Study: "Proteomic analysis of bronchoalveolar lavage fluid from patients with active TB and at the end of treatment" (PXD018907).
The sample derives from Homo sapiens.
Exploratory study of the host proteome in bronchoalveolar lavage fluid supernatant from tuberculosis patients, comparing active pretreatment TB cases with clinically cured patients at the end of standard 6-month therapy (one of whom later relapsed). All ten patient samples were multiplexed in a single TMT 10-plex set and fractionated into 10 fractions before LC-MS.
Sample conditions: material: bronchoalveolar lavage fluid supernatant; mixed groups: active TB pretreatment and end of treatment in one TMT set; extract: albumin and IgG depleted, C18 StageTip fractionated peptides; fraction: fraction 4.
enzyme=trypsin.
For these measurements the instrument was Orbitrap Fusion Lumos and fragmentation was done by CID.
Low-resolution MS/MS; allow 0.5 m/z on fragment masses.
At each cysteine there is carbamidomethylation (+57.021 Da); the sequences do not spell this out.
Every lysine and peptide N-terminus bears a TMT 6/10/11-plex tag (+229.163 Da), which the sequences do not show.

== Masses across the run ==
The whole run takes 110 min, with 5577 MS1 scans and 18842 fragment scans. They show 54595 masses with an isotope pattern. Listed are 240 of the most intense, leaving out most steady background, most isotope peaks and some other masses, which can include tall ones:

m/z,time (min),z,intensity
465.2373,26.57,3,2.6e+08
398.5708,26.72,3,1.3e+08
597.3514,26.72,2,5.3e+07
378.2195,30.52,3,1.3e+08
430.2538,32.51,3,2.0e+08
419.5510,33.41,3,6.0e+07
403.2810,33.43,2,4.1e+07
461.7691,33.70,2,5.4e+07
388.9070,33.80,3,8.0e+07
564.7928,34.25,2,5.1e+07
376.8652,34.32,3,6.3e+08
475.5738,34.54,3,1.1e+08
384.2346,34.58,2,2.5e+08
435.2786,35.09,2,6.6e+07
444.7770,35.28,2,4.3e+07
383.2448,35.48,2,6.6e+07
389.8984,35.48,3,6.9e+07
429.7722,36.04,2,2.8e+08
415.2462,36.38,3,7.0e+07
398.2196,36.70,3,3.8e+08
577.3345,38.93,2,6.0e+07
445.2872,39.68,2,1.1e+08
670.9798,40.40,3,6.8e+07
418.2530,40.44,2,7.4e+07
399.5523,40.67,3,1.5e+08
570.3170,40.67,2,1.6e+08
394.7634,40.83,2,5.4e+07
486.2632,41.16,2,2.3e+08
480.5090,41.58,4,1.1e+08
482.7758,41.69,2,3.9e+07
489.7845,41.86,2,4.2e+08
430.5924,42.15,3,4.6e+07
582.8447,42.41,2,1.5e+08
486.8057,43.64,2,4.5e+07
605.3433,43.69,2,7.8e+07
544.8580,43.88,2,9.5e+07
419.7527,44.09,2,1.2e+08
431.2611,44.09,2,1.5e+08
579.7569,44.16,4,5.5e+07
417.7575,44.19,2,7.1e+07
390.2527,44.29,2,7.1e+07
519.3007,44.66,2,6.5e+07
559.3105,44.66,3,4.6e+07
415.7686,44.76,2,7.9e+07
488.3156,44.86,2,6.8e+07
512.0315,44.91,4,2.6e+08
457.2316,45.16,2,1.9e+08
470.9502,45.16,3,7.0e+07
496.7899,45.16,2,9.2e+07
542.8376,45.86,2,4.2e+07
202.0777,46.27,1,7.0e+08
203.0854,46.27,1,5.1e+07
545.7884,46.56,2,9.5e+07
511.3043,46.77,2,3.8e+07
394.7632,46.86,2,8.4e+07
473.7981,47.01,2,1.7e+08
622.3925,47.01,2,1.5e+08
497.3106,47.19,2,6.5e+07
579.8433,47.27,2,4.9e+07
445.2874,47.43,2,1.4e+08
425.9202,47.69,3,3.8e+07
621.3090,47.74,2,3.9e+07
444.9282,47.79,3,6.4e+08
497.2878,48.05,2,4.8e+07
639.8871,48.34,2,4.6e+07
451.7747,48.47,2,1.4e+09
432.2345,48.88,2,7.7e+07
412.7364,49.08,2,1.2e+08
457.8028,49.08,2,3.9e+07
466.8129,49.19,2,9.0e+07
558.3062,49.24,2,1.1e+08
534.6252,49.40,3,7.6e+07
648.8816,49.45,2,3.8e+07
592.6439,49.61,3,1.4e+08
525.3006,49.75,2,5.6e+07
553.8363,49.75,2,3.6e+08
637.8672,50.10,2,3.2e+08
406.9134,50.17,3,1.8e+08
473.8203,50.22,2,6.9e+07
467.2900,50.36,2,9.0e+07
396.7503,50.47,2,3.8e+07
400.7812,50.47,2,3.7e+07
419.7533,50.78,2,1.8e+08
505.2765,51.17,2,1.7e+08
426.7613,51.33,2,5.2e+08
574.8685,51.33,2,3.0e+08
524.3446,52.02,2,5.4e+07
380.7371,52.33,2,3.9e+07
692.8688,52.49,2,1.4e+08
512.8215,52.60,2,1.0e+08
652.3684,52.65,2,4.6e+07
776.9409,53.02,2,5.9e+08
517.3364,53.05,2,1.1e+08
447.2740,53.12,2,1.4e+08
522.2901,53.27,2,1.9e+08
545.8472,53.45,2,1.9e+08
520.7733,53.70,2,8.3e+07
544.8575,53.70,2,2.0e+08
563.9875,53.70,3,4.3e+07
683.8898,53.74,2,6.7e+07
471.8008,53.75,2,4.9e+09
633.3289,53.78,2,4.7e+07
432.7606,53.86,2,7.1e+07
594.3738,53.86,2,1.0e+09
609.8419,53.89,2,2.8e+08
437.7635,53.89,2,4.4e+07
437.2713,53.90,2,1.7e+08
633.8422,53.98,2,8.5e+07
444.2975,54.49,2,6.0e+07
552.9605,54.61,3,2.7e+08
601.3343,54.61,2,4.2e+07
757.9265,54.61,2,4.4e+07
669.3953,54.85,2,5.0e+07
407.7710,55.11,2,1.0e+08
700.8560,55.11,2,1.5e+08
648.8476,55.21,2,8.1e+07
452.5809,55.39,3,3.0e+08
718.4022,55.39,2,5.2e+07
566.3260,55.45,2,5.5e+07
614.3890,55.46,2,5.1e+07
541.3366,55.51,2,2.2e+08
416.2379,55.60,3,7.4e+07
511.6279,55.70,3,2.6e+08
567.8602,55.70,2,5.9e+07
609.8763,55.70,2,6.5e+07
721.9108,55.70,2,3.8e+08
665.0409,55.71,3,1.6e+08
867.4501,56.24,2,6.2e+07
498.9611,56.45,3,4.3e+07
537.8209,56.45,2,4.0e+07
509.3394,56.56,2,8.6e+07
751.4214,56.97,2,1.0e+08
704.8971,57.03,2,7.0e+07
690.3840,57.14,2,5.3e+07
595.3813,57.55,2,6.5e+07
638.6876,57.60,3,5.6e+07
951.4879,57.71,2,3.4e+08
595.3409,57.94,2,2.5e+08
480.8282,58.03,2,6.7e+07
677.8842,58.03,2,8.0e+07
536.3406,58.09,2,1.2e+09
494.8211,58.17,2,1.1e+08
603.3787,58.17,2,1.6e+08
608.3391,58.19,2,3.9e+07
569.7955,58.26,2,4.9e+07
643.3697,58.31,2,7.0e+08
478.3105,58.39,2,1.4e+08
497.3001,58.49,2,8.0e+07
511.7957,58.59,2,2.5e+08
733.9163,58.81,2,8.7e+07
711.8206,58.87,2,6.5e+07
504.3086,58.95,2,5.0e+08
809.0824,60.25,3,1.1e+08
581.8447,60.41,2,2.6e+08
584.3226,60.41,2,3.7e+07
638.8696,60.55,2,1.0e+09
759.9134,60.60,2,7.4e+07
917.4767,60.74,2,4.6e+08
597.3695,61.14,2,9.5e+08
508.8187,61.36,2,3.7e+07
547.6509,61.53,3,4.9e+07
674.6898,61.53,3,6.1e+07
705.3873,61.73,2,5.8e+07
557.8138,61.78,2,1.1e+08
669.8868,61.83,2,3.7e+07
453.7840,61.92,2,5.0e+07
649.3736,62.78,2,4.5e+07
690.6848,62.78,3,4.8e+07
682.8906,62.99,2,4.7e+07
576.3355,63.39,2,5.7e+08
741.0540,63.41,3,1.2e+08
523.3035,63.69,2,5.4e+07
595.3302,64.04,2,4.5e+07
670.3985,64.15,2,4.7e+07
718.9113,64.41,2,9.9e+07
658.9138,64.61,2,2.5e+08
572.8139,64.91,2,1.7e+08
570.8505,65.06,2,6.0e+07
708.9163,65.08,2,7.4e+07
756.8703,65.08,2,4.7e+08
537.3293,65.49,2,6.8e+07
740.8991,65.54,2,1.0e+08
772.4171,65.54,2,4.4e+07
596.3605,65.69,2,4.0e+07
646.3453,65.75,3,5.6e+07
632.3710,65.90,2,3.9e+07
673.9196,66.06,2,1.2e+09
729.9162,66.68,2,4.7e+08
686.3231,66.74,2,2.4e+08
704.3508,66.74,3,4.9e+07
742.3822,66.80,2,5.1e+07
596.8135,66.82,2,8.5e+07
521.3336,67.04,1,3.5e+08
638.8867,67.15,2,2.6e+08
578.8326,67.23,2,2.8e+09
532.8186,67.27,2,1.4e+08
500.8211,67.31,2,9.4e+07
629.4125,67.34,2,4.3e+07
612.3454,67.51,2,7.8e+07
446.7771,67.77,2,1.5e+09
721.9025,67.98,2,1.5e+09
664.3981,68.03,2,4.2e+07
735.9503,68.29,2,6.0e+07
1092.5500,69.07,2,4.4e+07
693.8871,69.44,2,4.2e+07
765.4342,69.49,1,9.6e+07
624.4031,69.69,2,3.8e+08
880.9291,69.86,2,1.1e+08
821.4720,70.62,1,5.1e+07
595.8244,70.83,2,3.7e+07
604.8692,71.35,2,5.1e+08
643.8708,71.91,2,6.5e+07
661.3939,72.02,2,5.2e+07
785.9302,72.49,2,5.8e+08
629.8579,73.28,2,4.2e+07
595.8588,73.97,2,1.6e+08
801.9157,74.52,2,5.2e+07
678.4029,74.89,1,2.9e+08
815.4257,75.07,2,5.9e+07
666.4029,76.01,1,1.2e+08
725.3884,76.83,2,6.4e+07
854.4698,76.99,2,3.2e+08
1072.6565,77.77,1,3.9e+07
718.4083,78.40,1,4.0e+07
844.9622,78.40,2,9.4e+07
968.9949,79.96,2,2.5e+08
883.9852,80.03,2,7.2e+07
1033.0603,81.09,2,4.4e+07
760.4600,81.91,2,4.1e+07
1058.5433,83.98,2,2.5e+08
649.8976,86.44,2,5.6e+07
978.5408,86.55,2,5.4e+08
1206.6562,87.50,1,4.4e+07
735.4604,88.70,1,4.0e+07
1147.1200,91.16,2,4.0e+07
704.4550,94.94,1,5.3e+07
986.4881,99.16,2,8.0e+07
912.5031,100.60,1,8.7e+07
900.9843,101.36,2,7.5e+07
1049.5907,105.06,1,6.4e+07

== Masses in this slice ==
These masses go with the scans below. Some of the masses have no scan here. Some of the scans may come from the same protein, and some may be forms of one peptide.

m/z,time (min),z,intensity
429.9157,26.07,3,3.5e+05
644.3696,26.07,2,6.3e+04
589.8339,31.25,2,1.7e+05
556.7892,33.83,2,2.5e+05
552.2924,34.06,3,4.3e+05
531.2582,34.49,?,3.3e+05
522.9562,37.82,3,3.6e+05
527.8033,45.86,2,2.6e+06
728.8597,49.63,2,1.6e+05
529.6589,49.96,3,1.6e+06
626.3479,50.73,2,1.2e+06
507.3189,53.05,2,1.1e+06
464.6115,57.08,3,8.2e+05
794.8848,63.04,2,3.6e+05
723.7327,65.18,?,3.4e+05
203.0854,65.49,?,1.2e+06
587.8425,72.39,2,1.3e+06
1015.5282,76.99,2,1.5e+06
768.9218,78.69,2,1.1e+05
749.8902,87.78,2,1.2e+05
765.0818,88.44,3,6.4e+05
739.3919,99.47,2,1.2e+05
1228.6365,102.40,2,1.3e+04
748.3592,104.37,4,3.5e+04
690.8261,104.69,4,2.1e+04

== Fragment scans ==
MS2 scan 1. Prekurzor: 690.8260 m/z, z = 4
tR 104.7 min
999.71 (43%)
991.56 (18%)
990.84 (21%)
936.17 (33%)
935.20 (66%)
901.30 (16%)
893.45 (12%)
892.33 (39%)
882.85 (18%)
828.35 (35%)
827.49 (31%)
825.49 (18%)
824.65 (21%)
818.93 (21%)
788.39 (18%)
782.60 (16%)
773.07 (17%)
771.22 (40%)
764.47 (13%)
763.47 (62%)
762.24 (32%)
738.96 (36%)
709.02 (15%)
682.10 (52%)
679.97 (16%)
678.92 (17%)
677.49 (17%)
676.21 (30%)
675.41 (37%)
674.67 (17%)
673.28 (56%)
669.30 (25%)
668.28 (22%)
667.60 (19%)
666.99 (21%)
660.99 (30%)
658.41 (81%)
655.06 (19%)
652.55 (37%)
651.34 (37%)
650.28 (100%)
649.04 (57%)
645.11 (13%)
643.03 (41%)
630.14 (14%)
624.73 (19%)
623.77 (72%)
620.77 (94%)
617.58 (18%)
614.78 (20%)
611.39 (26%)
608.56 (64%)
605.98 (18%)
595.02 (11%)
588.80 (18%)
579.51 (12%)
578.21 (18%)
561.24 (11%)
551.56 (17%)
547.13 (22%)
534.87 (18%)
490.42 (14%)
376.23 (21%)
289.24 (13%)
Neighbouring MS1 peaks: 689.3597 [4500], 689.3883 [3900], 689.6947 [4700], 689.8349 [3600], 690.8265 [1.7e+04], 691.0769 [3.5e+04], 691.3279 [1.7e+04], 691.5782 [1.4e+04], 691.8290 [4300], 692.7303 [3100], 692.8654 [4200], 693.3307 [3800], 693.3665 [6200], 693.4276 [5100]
Ranking:
1) DFSALESQLQDTQELLQEENR plus a calcium ion in place of two protons (+37.947 Da), site not determined (90%)
Peak annotations: 650.28 is b4, 935.20 is y15^2, 763.47 is b5, 999.71 is y16^2, 771.22 is y12^2, 892.33 is b6, 651.34 is b4+i, 675.41 is y5, 827.49 is y13^2, 547.13 is y4, 534.87 is y8^2, 788.39 is y6, 901.30 is y7, 764.47 is b5+i, 289.24 is y2, 893.45 is b6+i, 561.24 is b3-18

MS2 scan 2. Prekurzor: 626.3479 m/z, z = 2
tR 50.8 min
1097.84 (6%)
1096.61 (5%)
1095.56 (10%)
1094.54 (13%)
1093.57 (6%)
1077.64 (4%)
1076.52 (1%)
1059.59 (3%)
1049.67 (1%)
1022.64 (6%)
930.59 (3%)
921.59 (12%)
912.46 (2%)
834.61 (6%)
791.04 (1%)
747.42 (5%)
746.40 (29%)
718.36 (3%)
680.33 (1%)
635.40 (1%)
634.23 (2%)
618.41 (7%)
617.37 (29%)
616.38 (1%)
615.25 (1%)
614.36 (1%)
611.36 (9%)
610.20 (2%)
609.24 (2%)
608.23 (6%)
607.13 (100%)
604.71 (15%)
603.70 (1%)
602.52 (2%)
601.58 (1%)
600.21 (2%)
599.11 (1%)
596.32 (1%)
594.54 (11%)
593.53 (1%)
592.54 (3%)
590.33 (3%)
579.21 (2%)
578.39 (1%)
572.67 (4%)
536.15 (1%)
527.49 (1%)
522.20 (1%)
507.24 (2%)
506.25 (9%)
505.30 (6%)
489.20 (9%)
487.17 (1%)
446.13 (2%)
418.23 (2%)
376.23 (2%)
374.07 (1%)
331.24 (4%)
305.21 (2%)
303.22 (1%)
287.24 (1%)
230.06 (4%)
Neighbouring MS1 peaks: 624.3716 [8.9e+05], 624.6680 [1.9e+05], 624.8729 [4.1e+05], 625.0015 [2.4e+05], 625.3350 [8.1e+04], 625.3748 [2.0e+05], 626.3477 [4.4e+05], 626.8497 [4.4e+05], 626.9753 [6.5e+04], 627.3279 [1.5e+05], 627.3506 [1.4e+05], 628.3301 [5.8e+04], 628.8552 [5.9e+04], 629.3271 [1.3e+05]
Ranking:
1) TSSIQPSFR (99%)
Peak annotations: 746.40 is b5, 921.59 is y8, 489.20 is y4-17, 506.25 is y4, 618.41 is b4, 505.30 is b3, 834.61 is y7, 331.24 is b1, 1077.64 is b8, 590.33 is a4, 930.59 is b7, 718.36 is a5, 1059.59 is b8-18, 507.24 is y4+i

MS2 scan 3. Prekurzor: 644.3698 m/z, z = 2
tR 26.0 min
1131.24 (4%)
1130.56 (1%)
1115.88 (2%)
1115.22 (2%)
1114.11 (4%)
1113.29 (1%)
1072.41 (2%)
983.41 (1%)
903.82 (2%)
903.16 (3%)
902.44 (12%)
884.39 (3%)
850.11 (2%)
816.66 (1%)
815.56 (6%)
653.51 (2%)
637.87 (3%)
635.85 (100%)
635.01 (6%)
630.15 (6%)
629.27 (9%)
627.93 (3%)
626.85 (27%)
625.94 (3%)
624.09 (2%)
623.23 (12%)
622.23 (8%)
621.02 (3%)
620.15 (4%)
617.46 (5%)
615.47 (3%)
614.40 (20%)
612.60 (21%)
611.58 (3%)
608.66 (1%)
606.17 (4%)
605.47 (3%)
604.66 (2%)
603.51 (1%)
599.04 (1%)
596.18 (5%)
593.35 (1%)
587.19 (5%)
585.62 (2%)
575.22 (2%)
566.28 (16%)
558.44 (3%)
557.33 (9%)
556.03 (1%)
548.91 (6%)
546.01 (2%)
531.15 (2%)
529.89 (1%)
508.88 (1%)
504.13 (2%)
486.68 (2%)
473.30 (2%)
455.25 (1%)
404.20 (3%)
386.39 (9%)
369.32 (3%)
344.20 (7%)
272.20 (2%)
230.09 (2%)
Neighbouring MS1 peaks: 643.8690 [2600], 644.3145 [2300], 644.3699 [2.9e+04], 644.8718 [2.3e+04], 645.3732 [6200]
Ranking:
1) RSPTLGASNR (95%)
Peak annotations: 635.85 is precursor-18^2, 902.44 is y9, 557.33 is b9^2, 386.39 is b1, 815.56 is y8, 617.46 is y6, 816.66 is y8+i

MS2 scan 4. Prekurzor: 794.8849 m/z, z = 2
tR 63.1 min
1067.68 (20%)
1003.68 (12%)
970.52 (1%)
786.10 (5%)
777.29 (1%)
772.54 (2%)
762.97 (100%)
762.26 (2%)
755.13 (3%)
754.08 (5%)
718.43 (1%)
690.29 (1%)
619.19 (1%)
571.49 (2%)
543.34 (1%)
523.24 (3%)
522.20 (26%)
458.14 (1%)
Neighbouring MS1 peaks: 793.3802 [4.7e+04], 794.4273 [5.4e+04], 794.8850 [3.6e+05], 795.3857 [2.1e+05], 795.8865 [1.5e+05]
Ranking:
1) NNIFM(+15.99)SN(+0.98)SYPR (65%)
2) something else (35%)
Peak annotations: 522.20 is y4, 1067.68 is b7, 786.10 is precursor-18^2, 523.24 is y4+i, 571.49 is b3, 718.43 is b4, 543.34 is a3

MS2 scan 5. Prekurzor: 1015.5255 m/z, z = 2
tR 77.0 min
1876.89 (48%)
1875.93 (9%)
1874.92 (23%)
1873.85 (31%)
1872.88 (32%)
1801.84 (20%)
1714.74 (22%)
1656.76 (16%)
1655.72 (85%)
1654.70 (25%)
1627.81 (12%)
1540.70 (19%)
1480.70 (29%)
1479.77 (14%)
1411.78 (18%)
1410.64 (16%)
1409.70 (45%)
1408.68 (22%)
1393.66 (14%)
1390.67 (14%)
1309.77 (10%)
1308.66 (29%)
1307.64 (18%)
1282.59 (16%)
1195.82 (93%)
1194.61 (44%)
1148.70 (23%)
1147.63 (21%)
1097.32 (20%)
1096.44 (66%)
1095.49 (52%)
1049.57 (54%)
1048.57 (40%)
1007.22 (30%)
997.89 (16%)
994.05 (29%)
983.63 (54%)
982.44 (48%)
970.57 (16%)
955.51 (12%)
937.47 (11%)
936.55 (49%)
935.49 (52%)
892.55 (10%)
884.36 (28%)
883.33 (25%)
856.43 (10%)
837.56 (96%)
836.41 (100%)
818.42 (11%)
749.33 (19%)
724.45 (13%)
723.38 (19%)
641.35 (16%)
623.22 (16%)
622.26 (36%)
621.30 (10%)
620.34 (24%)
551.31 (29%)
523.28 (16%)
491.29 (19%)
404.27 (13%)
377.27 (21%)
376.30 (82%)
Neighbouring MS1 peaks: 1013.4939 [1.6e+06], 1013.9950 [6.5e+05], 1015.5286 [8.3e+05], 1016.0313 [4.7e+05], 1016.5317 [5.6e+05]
Ranking:
1) SSFATCVLVSEEDK (99%)
Peak annotations: 836.41 is y5, 376.30 is y1, 1095.49 is b8, 935.49 is y6, 982.44 is b7, 1194.61 is b9, 1048.57 is y7, 622.26 is b4, 551.31 is b3, 883.33 is b6, 1654.70 is b13, 620.34 is y3, 1408.68 is y10, 377.27 is y1+i, 1147.63 is y8, 491.29 is y2, 749.33 is y4, 723.38 is b5, 1307.64 is y9, 523.28 is a3, 623.22 is b4+i, 1390.67 is y10-18, 1479.77 is y11, 404.27 is b2, 818.42 is y5-18, 621.30 is y3+i

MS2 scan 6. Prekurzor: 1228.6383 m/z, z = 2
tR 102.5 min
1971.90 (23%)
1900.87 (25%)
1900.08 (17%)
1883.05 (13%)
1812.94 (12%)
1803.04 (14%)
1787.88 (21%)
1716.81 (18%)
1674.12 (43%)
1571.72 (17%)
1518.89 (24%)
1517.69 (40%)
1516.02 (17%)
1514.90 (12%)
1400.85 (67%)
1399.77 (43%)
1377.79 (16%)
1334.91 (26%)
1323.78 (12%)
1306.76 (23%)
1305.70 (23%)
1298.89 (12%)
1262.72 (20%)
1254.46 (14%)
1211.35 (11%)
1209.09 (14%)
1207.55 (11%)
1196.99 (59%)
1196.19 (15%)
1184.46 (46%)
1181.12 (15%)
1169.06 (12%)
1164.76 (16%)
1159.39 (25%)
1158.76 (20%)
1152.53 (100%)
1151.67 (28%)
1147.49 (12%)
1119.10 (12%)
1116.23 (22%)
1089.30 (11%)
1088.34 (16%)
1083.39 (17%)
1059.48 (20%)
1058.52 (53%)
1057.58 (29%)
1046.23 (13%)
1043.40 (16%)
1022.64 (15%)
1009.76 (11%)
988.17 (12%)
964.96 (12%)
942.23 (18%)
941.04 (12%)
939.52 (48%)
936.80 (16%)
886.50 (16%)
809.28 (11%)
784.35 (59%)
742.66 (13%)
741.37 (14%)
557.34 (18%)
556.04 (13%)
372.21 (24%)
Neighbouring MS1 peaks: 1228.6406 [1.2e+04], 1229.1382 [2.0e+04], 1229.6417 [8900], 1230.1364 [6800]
Ranking:
1) AAPWETGDTFPDVVAIAPDVR (99%)
Peak annotations: 784.35 is b5, 939.52 is y9, 1399.77 is y13, 1517.69 is b12, 1057.58 is b8, 1151.67 is y11, 1518.89 is b12+i, 372.21 is b2, 1306.76 is b10+i, 1305.70 is b10, 1158.76 is b9, 557.34 is y5, 1571.72 is y15, 1900.08 is b16, 741.37 is y7, 1514.90 is y14, 1298.89 is y12

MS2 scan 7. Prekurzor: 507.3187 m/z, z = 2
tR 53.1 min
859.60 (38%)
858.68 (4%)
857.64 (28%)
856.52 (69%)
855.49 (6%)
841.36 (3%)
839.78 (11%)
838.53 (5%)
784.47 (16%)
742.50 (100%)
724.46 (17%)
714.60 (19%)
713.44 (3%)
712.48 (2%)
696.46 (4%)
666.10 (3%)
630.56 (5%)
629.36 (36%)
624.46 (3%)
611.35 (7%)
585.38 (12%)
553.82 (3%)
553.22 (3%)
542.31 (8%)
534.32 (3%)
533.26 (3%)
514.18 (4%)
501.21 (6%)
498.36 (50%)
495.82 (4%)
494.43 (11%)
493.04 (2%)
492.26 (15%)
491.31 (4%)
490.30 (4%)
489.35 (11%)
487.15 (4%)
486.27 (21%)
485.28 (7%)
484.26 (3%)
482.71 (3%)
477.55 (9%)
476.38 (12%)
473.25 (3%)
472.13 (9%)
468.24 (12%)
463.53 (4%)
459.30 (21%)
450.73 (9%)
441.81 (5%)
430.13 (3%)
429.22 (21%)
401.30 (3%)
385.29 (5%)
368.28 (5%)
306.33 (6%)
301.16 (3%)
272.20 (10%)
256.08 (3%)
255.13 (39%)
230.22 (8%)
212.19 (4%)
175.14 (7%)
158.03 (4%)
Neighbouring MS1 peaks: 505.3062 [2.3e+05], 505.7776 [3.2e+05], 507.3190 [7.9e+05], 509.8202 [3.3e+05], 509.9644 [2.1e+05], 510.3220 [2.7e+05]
Ranking:
1) AQISLPR (99%)
Peak annotations: 742.50 is b5, 498.36 is precursor-18^2, 255.13 is y2-17, 629.36 is b4, 429.22 is b2, 724.46 is b5-18, 585.38 is y5, 272.20 is y2, 542.31 is b3, 175.14 is y1, 611.35 is b4-18, 368.28 is y3-17, 385.29 is y3, 696.46 is y6-17, 713.44 is y6, 301.16 is b1, 401.30 is a2, 430.13 is b2+i

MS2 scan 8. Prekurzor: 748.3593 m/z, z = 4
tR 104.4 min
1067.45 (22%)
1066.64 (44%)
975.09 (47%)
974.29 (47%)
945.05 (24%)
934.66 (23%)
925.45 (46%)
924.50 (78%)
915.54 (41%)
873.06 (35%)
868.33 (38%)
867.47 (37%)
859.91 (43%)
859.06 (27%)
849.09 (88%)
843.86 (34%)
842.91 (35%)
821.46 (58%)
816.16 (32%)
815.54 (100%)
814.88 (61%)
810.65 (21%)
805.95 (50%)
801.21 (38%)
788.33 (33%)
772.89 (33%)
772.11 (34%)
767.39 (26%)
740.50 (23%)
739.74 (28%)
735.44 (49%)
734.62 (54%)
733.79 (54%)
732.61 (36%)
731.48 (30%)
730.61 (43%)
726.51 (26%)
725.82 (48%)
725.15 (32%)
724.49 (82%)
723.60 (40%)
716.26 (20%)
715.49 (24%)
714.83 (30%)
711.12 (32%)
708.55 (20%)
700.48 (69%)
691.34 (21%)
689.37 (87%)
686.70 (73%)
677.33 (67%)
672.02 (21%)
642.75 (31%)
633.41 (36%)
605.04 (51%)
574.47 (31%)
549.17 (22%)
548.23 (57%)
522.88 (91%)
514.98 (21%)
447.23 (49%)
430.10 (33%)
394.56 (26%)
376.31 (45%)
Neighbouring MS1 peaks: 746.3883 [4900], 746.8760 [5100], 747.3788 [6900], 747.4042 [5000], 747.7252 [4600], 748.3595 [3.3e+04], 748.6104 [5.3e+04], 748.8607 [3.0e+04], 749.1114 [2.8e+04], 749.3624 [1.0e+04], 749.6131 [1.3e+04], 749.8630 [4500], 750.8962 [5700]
Ranking: unassigned

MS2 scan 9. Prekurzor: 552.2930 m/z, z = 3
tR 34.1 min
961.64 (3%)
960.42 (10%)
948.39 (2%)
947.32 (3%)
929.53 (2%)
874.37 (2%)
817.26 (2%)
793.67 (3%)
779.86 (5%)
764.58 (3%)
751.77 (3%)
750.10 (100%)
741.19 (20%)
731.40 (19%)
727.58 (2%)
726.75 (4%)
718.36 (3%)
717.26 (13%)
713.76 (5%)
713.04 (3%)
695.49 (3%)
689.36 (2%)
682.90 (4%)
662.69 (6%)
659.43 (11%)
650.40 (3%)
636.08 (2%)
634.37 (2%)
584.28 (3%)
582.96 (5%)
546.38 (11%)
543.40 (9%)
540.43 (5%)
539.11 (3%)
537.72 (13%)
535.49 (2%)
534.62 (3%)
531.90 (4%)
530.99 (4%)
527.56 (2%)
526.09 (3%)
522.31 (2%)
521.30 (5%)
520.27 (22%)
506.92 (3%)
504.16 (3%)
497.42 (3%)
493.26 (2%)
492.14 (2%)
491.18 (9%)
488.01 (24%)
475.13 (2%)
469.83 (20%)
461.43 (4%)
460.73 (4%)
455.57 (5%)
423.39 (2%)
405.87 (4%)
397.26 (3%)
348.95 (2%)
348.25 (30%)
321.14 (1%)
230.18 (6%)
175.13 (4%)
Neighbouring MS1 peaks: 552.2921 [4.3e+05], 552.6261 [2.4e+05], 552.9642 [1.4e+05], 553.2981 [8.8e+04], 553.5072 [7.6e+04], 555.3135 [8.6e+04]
Ranking:
1) TCPEQDKYR (99%)
Peak annotations: 348.25 is y3^2, 741.19 is b8^2, 469.83 is y5^2, 717.26 is b4, 659.43 is b7^2, 546.38 is precursor-18^3, 960.42 is b6, 491.18 is b2, 582.96 is y7^2, 405.87 is y4^2, 175.13 is y1, 718.36 is b4+i, 695.49 is y3, 492.14 is b2+i

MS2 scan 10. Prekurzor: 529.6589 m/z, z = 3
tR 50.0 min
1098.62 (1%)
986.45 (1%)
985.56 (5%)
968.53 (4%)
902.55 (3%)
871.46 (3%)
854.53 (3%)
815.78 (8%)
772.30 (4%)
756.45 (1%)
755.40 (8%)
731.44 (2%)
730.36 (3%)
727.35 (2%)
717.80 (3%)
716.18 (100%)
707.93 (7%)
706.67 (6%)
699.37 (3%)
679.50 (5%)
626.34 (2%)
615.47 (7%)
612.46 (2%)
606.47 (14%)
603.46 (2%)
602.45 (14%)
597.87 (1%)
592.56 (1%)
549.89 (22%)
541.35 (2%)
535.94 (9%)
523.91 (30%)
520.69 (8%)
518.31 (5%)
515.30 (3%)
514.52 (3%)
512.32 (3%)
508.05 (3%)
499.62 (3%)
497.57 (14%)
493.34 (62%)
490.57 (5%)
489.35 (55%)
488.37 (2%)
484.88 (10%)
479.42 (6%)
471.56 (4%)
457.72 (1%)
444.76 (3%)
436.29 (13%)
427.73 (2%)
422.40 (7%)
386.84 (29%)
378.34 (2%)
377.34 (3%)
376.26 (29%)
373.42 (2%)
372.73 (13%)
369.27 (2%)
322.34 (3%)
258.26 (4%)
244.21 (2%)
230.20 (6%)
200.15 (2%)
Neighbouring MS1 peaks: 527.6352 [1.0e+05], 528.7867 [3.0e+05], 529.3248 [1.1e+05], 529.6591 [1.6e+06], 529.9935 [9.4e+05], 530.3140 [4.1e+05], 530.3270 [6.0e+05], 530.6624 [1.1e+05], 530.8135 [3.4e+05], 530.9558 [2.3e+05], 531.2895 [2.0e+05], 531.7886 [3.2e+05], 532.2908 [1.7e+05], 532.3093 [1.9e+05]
Ranking:
1) REQEVNILK (99%)
Peak annotations: 493.34 is b6^2, 489.35 is y2, 523.91 is precursor-18^3, 386.84 is b4^2, 376.26 is y1, 549.89 is b7^2, 602.45 is y3, 606.47 is b8^2, 436.29 is b5^2, 755.40 is b4-17, 615.47 is a3, 985.56 is b6, 772.30 is b4, 968.53 is b6-17, 258.26 is b2^2, 377.34 is y1+i, 515.30 is b2, 871.46 is b5, 322.34 is b3^2, 603.46 is y3+i, 626.34 is b3-17, 756.45 is b4-17+i, 986.45 is b6+i, 1098.62 is b7

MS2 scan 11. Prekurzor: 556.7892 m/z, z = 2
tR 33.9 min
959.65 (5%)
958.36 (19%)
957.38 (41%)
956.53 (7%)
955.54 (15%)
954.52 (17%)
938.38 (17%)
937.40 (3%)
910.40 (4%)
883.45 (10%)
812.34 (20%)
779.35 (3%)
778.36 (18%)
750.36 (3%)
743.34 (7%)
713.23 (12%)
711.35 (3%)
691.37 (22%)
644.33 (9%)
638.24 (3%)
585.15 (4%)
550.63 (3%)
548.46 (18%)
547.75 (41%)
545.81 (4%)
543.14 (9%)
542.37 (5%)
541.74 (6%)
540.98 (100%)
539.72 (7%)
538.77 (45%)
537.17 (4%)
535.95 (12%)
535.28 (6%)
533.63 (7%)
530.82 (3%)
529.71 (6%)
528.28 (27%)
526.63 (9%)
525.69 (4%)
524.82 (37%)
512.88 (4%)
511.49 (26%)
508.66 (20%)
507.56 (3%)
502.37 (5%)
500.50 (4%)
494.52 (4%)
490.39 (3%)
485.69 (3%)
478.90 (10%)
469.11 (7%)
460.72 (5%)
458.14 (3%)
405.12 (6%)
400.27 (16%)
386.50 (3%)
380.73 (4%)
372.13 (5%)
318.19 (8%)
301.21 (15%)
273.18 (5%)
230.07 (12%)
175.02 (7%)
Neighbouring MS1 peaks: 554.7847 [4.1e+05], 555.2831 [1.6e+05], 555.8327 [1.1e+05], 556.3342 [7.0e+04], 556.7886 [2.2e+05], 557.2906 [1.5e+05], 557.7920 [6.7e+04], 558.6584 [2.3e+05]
Ranking:
1) AVQYSCR (99%)
Peak annotations: 547.75 is precursor-18^2, 528.28 is b3, 691.37 is b4, 812.34 is y6, 778.36 is b5, 938.38 is b6, 400.27 is b2, 301.21 is b1, 713.23 is y5, 318.19 is y2-17, 175.02 is y1, 405.12 is y3-17, 273.18 is a1, 585.15 is y4, 910.40 is a6, 779.35 is b5+i, 750.36 is a5

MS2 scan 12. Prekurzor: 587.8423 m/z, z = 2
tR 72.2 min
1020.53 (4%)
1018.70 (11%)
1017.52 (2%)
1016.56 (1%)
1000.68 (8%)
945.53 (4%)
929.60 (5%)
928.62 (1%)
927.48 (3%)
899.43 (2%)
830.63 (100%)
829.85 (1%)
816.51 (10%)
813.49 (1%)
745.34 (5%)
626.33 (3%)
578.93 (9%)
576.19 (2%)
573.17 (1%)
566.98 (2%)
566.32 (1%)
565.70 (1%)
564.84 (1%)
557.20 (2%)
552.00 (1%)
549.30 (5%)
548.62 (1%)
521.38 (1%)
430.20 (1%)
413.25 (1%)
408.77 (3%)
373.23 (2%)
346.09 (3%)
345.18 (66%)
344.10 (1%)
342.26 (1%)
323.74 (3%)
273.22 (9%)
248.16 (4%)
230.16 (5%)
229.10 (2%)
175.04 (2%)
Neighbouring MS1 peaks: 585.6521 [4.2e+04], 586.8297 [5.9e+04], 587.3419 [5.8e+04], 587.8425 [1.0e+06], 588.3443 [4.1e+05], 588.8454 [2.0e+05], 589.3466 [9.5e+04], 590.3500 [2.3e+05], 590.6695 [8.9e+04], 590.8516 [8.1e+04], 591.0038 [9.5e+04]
Ranking:
1) N(+0.98)GFPVALAR (99%)
Peak annotations: 830.63 is y8, 345.18 is b1, 816.51 is b6, 578.93 is precursor-18^2, 1000.68 is b8, 929.60 is b7, 745.34 is b5, 549.30 is b3, 626.33 is y6

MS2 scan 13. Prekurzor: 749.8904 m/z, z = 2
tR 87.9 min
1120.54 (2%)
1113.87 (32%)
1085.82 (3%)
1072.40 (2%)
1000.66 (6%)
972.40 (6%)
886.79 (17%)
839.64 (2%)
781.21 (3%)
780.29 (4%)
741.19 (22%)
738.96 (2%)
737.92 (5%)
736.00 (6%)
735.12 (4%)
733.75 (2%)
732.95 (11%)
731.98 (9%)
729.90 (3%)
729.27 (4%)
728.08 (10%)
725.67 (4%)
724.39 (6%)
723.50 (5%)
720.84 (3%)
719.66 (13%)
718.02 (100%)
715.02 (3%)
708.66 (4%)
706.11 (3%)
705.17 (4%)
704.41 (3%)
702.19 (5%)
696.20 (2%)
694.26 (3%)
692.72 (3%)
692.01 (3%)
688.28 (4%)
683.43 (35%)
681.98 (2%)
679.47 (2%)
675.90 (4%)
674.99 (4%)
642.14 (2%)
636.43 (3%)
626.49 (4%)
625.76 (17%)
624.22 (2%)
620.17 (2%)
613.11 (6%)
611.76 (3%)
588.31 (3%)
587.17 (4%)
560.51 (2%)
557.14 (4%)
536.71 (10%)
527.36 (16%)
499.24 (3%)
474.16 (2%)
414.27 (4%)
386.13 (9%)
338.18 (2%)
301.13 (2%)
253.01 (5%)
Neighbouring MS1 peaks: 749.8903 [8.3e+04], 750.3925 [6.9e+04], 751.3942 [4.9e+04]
Ranking:
1) ALLPFDNLHDD (99%)
Peak annotations: 683.43 is b10^2, 1113.87 is b8, 741.19 is precursor-18^2, 886.79 is b6, 625.76 is b9^2, 527.36 is b3, 728.08 is y6, 386.13 is y3, 613.11 is y5, 972.40 is y8, 1000.66 is b7, 729.27 is y6+i, 414.27 is b2, 499.24 is y4, 301.13 is b1

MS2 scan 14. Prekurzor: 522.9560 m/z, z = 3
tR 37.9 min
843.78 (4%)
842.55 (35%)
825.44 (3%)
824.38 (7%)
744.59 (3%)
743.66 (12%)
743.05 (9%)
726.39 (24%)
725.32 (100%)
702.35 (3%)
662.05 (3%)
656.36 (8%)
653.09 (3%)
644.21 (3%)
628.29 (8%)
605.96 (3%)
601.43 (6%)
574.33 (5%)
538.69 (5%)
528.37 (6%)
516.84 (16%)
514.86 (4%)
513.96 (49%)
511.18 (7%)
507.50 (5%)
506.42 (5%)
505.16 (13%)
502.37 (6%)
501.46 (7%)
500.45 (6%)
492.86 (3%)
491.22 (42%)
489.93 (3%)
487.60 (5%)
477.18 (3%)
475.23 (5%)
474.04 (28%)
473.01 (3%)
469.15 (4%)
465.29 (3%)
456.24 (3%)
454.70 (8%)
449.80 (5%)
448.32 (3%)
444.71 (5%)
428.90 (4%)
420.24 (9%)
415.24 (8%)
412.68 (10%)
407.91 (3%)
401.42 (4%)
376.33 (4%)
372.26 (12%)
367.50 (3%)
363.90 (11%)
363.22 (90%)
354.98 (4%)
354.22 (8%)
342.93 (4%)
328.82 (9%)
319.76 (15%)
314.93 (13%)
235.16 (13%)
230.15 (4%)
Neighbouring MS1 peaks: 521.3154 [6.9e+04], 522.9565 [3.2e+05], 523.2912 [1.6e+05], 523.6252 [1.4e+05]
Ranking:
1) ANLQSVPHASASR (99%)
Peak annotations: 725.32 is y7, 363.22 is y7^2, 491.22 is y5, 842.55 is b6, 314.93 is y6^2, 372.26 is b5^2, 412.68 is y8^2 or b6-18^2, 328.82 is b4^2, 420.24 is y4, 628.29 is y6, 656.36 is b4, 415.24 is b2, 824.38 is y8, 528.37 is b3, 574.33 is b9^2, 456.24 is y9^2

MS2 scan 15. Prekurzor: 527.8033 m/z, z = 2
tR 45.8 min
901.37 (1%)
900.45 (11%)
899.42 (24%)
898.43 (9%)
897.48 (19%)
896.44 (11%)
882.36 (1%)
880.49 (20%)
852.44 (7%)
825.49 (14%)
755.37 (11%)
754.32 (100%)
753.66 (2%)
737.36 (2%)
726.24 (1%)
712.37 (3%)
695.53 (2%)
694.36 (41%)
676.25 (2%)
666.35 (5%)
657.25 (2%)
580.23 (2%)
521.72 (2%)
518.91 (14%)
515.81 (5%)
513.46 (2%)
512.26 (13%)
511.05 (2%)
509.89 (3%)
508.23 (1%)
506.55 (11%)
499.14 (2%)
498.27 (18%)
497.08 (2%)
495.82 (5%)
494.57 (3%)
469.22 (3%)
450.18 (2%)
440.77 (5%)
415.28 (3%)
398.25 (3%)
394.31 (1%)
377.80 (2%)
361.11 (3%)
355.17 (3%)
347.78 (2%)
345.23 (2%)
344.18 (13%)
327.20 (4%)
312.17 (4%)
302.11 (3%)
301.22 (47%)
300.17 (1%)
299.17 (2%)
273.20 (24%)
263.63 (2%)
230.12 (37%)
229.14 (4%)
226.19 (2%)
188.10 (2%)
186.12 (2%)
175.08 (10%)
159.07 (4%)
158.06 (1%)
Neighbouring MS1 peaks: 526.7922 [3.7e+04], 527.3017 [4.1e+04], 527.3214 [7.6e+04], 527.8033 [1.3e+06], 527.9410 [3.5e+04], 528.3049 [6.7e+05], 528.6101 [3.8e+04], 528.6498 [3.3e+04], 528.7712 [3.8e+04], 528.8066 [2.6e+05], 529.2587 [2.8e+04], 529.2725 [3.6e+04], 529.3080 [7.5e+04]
Ranking:
1) APQPAWR (85%)
2) something else (15%)
Peak annotations: 754.32 is y6, 301.22 is b1, 694.36 is b5, 273.20 is a1, 880.49 is b6, 498.27 is a3, 518.91 is precursor-18^2, 512.26 is y4-17, 344.18 is y2-17, 755.37 is y6+i, 175.08 is y1, 852.44 is a6, 666.35 is a5, 159.07 is immonium W, 398.25 is b2, 361.11 is y2, 695.53 is b5+i, 377.80 is y6^2, 737.36 is y6-17

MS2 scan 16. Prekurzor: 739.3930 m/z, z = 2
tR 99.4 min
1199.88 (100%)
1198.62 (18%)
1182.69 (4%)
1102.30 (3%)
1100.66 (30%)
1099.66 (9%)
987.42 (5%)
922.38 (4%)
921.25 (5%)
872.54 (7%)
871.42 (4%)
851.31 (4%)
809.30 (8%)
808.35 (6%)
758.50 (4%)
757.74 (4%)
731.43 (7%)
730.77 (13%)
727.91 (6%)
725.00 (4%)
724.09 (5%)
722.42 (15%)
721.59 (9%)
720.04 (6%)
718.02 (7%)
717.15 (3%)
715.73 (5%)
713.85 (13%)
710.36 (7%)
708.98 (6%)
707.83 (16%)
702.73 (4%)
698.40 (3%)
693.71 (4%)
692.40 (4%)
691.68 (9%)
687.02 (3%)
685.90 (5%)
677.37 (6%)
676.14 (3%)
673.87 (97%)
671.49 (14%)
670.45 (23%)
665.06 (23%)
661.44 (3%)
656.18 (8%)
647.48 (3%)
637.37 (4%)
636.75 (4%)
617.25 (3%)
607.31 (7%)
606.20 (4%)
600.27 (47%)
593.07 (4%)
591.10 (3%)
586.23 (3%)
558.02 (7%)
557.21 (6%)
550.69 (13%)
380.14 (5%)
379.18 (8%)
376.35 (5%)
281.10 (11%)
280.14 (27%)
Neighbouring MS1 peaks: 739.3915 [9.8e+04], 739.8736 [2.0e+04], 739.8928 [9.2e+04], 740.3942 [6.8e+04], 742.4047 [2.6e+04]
Ranking:
1) LDVLSNDLVM(+15.99)N (65%)
2) something else (35%)
Peak annotations: 280.14 is y2, 670.45 is b4, 1198.62 is b9, 1099.66 is b8, 379.18 is y3, 607.31 is y5, 808.35 is y7

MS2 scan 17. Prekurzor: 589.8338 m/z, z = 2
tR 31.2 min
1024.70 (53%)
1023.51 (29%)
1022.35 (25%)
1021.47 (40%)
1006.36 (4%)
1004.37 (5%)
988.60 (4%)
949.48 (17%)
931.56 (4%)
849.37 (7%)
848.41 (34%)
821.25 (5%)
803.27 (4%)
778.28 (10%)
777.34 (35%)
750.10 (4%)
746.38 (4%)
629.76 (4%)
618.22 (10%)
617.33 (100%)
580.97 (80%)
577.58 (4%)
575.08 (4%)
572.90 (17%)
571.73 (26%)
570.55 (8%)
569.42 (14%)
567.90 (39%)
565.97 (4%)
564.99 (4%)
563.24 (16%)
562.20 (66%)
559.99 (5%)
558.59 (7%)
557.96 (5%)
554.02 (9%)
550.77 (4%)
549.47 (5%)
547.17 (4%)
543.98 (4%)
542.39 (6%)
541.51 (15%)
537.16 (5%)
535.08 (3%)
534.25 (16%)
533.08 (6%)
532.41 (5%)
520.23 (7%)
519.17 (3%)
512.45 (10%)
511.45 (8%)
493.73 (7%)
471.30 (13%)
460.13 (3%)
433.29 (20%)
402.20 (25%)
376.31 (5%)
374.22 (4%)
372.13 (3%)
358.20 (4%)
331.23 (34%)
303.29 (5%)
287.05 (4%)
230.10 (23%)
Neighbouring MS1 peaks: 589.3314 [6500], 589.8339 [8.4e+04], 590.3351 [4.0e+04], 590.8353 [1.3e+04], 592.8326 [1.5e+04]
Ranking:
1) TACPSGK (98%)
Peak annotations: 617.33 is y4, 580.97 is precursor-18^2, 562.20 is b3, 777.34 is y5, 331.23 is b1, 848.41 is y6, 402.20 is b2, 433.29 is y2, 563.24 is b3+i, 534.25 is a3, 618.22 is y4+i, 778.28 is y5+i, 520.23 is y3, 849.37 is y6+i, 376.31 is y1, 303.29 is a1, 746.38 is b5, 803.27 is b6, 374.22 is a2, 358.20 is y1-18

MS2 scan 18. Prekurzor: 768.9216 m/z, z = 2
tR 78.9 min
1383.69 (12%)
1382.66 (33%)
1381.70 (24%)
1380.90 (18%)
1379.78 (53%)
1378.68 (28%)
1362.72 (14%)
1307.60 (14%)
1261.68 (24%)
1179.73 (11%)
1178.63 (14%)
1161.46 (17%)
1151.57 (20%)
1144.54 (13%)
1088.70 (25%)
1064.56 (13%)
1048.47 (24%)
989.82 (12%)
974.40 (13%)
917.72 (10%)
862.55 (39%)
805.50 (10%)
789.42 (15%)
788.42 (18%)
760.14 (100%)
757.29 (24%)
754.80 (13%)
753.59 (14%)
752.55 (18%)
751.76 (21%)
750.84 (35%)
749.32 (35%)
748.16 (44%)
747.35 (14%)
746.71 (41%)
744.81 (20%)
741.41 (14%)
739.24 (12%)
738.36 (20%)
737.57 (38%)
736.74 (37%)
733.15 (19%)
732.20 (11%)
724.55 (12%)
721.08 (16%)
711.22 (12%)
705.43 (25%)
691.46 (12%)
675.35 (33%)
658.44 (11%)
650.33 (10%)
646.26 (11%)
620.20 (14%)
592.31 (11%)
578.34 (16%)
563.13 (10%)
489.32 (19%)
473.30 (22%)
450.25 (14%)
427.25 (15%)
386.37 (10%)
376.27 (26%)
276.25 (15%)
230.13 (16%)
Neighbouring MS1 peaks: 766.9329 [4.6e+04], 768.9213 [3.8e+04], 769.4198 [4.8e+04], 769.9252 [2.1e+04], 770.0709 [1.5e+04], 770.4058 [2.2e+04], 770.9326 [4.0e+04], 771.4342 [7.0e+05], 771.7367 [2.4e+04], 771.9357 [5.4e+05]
Ranking:
1) YGLGELPQGFAR (99%)
Peak annotations: 760.14 is precursor-18^2, 862.55 is b6, 675.35 is y6, 376.27 is y3-17, 788.42 is y7, 578.34 is y5, 620.20 is b4, 450.25 is y4 or b2, 1362.72 is b11, 974.40 is y9, 1144.54 is y11 or b9, 592.31 is a4, 563.13 is b3, 917.72 is y8

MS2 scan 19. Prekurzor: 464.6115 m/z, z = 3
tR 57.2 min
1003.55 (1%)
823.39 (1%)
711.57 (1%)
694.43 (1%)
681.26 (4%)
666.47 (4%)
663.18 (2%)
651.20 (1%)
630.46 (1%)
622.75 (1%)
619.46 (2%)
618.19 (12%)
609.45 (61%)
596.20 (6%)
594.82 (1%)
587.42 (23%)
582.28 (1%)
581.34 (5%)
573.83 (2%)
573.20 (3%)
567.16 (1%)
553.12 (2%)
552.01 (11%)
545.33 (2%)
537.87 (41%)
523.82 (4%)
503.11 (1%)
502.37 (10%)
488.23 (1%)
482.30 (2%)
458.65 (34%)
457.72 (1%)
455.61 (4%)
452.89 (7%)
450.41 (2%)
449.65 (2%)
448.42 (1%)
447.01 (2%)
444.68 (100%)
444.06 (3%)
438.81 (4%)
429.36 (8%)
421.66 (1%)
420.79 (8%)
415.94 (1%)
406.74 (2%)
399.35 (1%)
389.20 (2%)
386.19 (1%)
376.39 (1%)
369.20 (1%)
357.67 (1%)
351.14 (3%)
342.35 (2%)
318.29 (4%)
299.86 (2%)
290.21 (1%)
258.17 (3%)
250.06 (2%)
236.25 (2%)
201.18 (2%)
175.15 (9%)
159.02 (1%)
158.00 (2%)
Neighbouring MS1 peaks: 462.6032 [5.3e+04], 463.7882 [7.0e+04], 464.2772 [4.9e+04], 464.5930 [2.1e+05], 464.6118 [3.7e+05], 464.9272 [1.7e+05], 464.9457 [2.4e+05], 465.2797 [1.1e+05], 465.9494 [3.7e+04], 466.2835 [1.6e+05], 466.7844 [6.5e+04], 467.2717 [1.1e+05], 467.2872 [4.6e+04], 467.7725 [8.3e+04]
Ranking:
1) RIVIEYVDR (99%)
Peak annotations: 609.45 is b8^2, 458.65 is precursor-18^3, 552.01 is b7^2, 502.37 is b6^2, 175.15 is y1, 420.79 is b5^2, 581.34 is b3-17, 681.26 is y5, 482.30 is b2-17, 299.86 is b3^2, 389.20 is y3, 582.28 is b3-17+i

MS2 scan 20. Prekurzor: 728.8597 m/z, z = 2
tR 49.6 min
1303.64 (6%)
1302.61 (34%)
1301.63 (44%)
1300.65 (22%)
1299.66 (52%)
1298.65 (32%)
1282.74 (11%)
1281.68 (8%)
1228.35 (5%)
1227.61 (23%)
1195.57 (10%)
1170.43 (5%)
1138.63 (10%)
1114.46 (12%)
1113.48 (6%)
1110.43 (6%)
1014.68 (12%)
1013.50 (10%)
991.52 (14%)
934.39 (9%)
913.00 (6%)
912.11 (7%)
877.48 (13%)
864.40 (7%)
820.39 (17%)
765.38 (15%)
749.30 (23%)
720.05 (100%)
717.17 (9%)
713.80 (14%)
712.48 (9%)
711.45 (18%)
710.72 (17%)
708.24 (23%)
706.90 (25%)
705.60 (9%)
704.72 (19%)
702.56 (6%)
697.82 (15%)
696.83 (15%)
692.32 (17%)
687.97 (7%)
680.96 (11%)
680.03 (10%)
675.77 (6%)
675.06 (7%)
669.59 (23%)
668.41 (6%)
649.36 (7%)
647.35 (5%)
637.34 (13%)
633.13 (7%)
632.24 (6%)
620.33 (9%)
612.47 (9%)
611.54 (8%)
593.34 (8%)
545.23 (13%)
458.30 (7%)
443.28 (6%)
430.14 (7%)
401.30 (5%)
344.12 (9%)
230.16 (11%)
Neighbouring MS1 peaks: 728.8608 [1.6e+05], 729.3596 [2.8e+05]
Ranking:
1) GGGGSFGAGGGFGSR (99%)
Peak annotations: 720.05 is precursor-18^2, 749.30 is b7, 708.24 is y8, 692.32 is b6, 820.39 is b8, 765.38 is y9, 991.52 is b11, 637.34 is y7, 545.23 is b5, 877.48 is b9, 1195.57 is b13, 1138.63 is b12, 620.33 is y7-17, 344.12 is b2, 934.39 is b10, 458.30 is b4, 430.14 is a4, 1113.48 is y13, 1170.43 is y14, 401.30 is b3

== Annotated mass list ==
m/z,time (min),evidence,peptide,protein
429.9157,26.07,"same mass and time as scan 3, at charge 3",RSPTLGASNR,MPO
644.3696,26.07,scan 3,RSPTLGASNR,MPO
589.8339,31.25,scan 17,TACPSGK,MSLN
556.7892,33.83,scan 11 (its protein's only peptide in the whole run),AVQYSCR,RBP4 (rests on one peptide)
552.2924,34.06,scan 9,TCPEQDKYR,MPO
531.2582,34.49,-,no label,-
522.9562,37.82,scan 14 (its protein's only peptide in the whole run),ANLQSVPHASASR,APOL1 (rests on one peptide)
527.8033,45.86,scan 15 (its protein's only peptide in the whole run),APQPAWR,OSCAR (rests on one peptide)
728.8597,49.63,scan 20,GGGGSFGAGGGFGSR,"KRT1 (or a close relative), a contaminant"
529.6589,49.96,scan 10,REQEVNILK,MYH9
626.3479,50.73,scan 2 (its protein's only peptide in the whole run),TSSIQPSFR,TMC5 (rests on one peptide)
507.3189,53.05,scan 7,AQISLPR,MPO
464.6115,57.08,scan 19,RIVIEYVDR,CFI
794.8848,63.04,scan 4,NNIFM(+15.99)SN(+0.98)SYPR (uncertain),"MPO, if the peptide is right"
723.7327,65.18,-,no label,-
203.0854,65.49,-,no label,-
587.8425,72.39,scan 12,N(+0.98)GFPVALAR,MPO
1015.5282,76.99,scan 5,SSFATCVLVSEEDK,FBP1
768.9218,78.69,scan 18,YGLGELPQGFAR,GDI2 (or a close relative)
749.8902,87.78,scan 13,ALLPFDNLHDD,MPO (or a close relative)
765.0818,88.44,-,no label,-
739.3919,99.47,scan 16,LDVLSNDLVM(+15.99)N (uncertain),"FBP1, if the peptide is right"
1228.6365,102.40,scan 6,AAPWETGDTFPDVVAIAPDVR,PGLYRP2
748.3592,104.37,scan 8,no label,-
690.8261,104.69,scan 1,DFSALESQLQDTQELLQEENR + a calcium ion in place of two protons (+37.947 Da) (site open),MYH9

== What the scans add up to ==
- Scans 1 and 10: 2 peptides of Myosin-9 (MYH9, P35579). These scans cover residues 1165-1173 and 1302-1322 of its 1960 residues.
- Scans 3, 7, 9, 12 and 13: 5 peptides of Myeloperoxidase (MPO, P05164). These scans cover residues 166-174, 184-193, 220-228, 375-385 and 695-701 of its 745 residues. 1 of the peptides could also come from a close relative. Scan 4 may belong here too.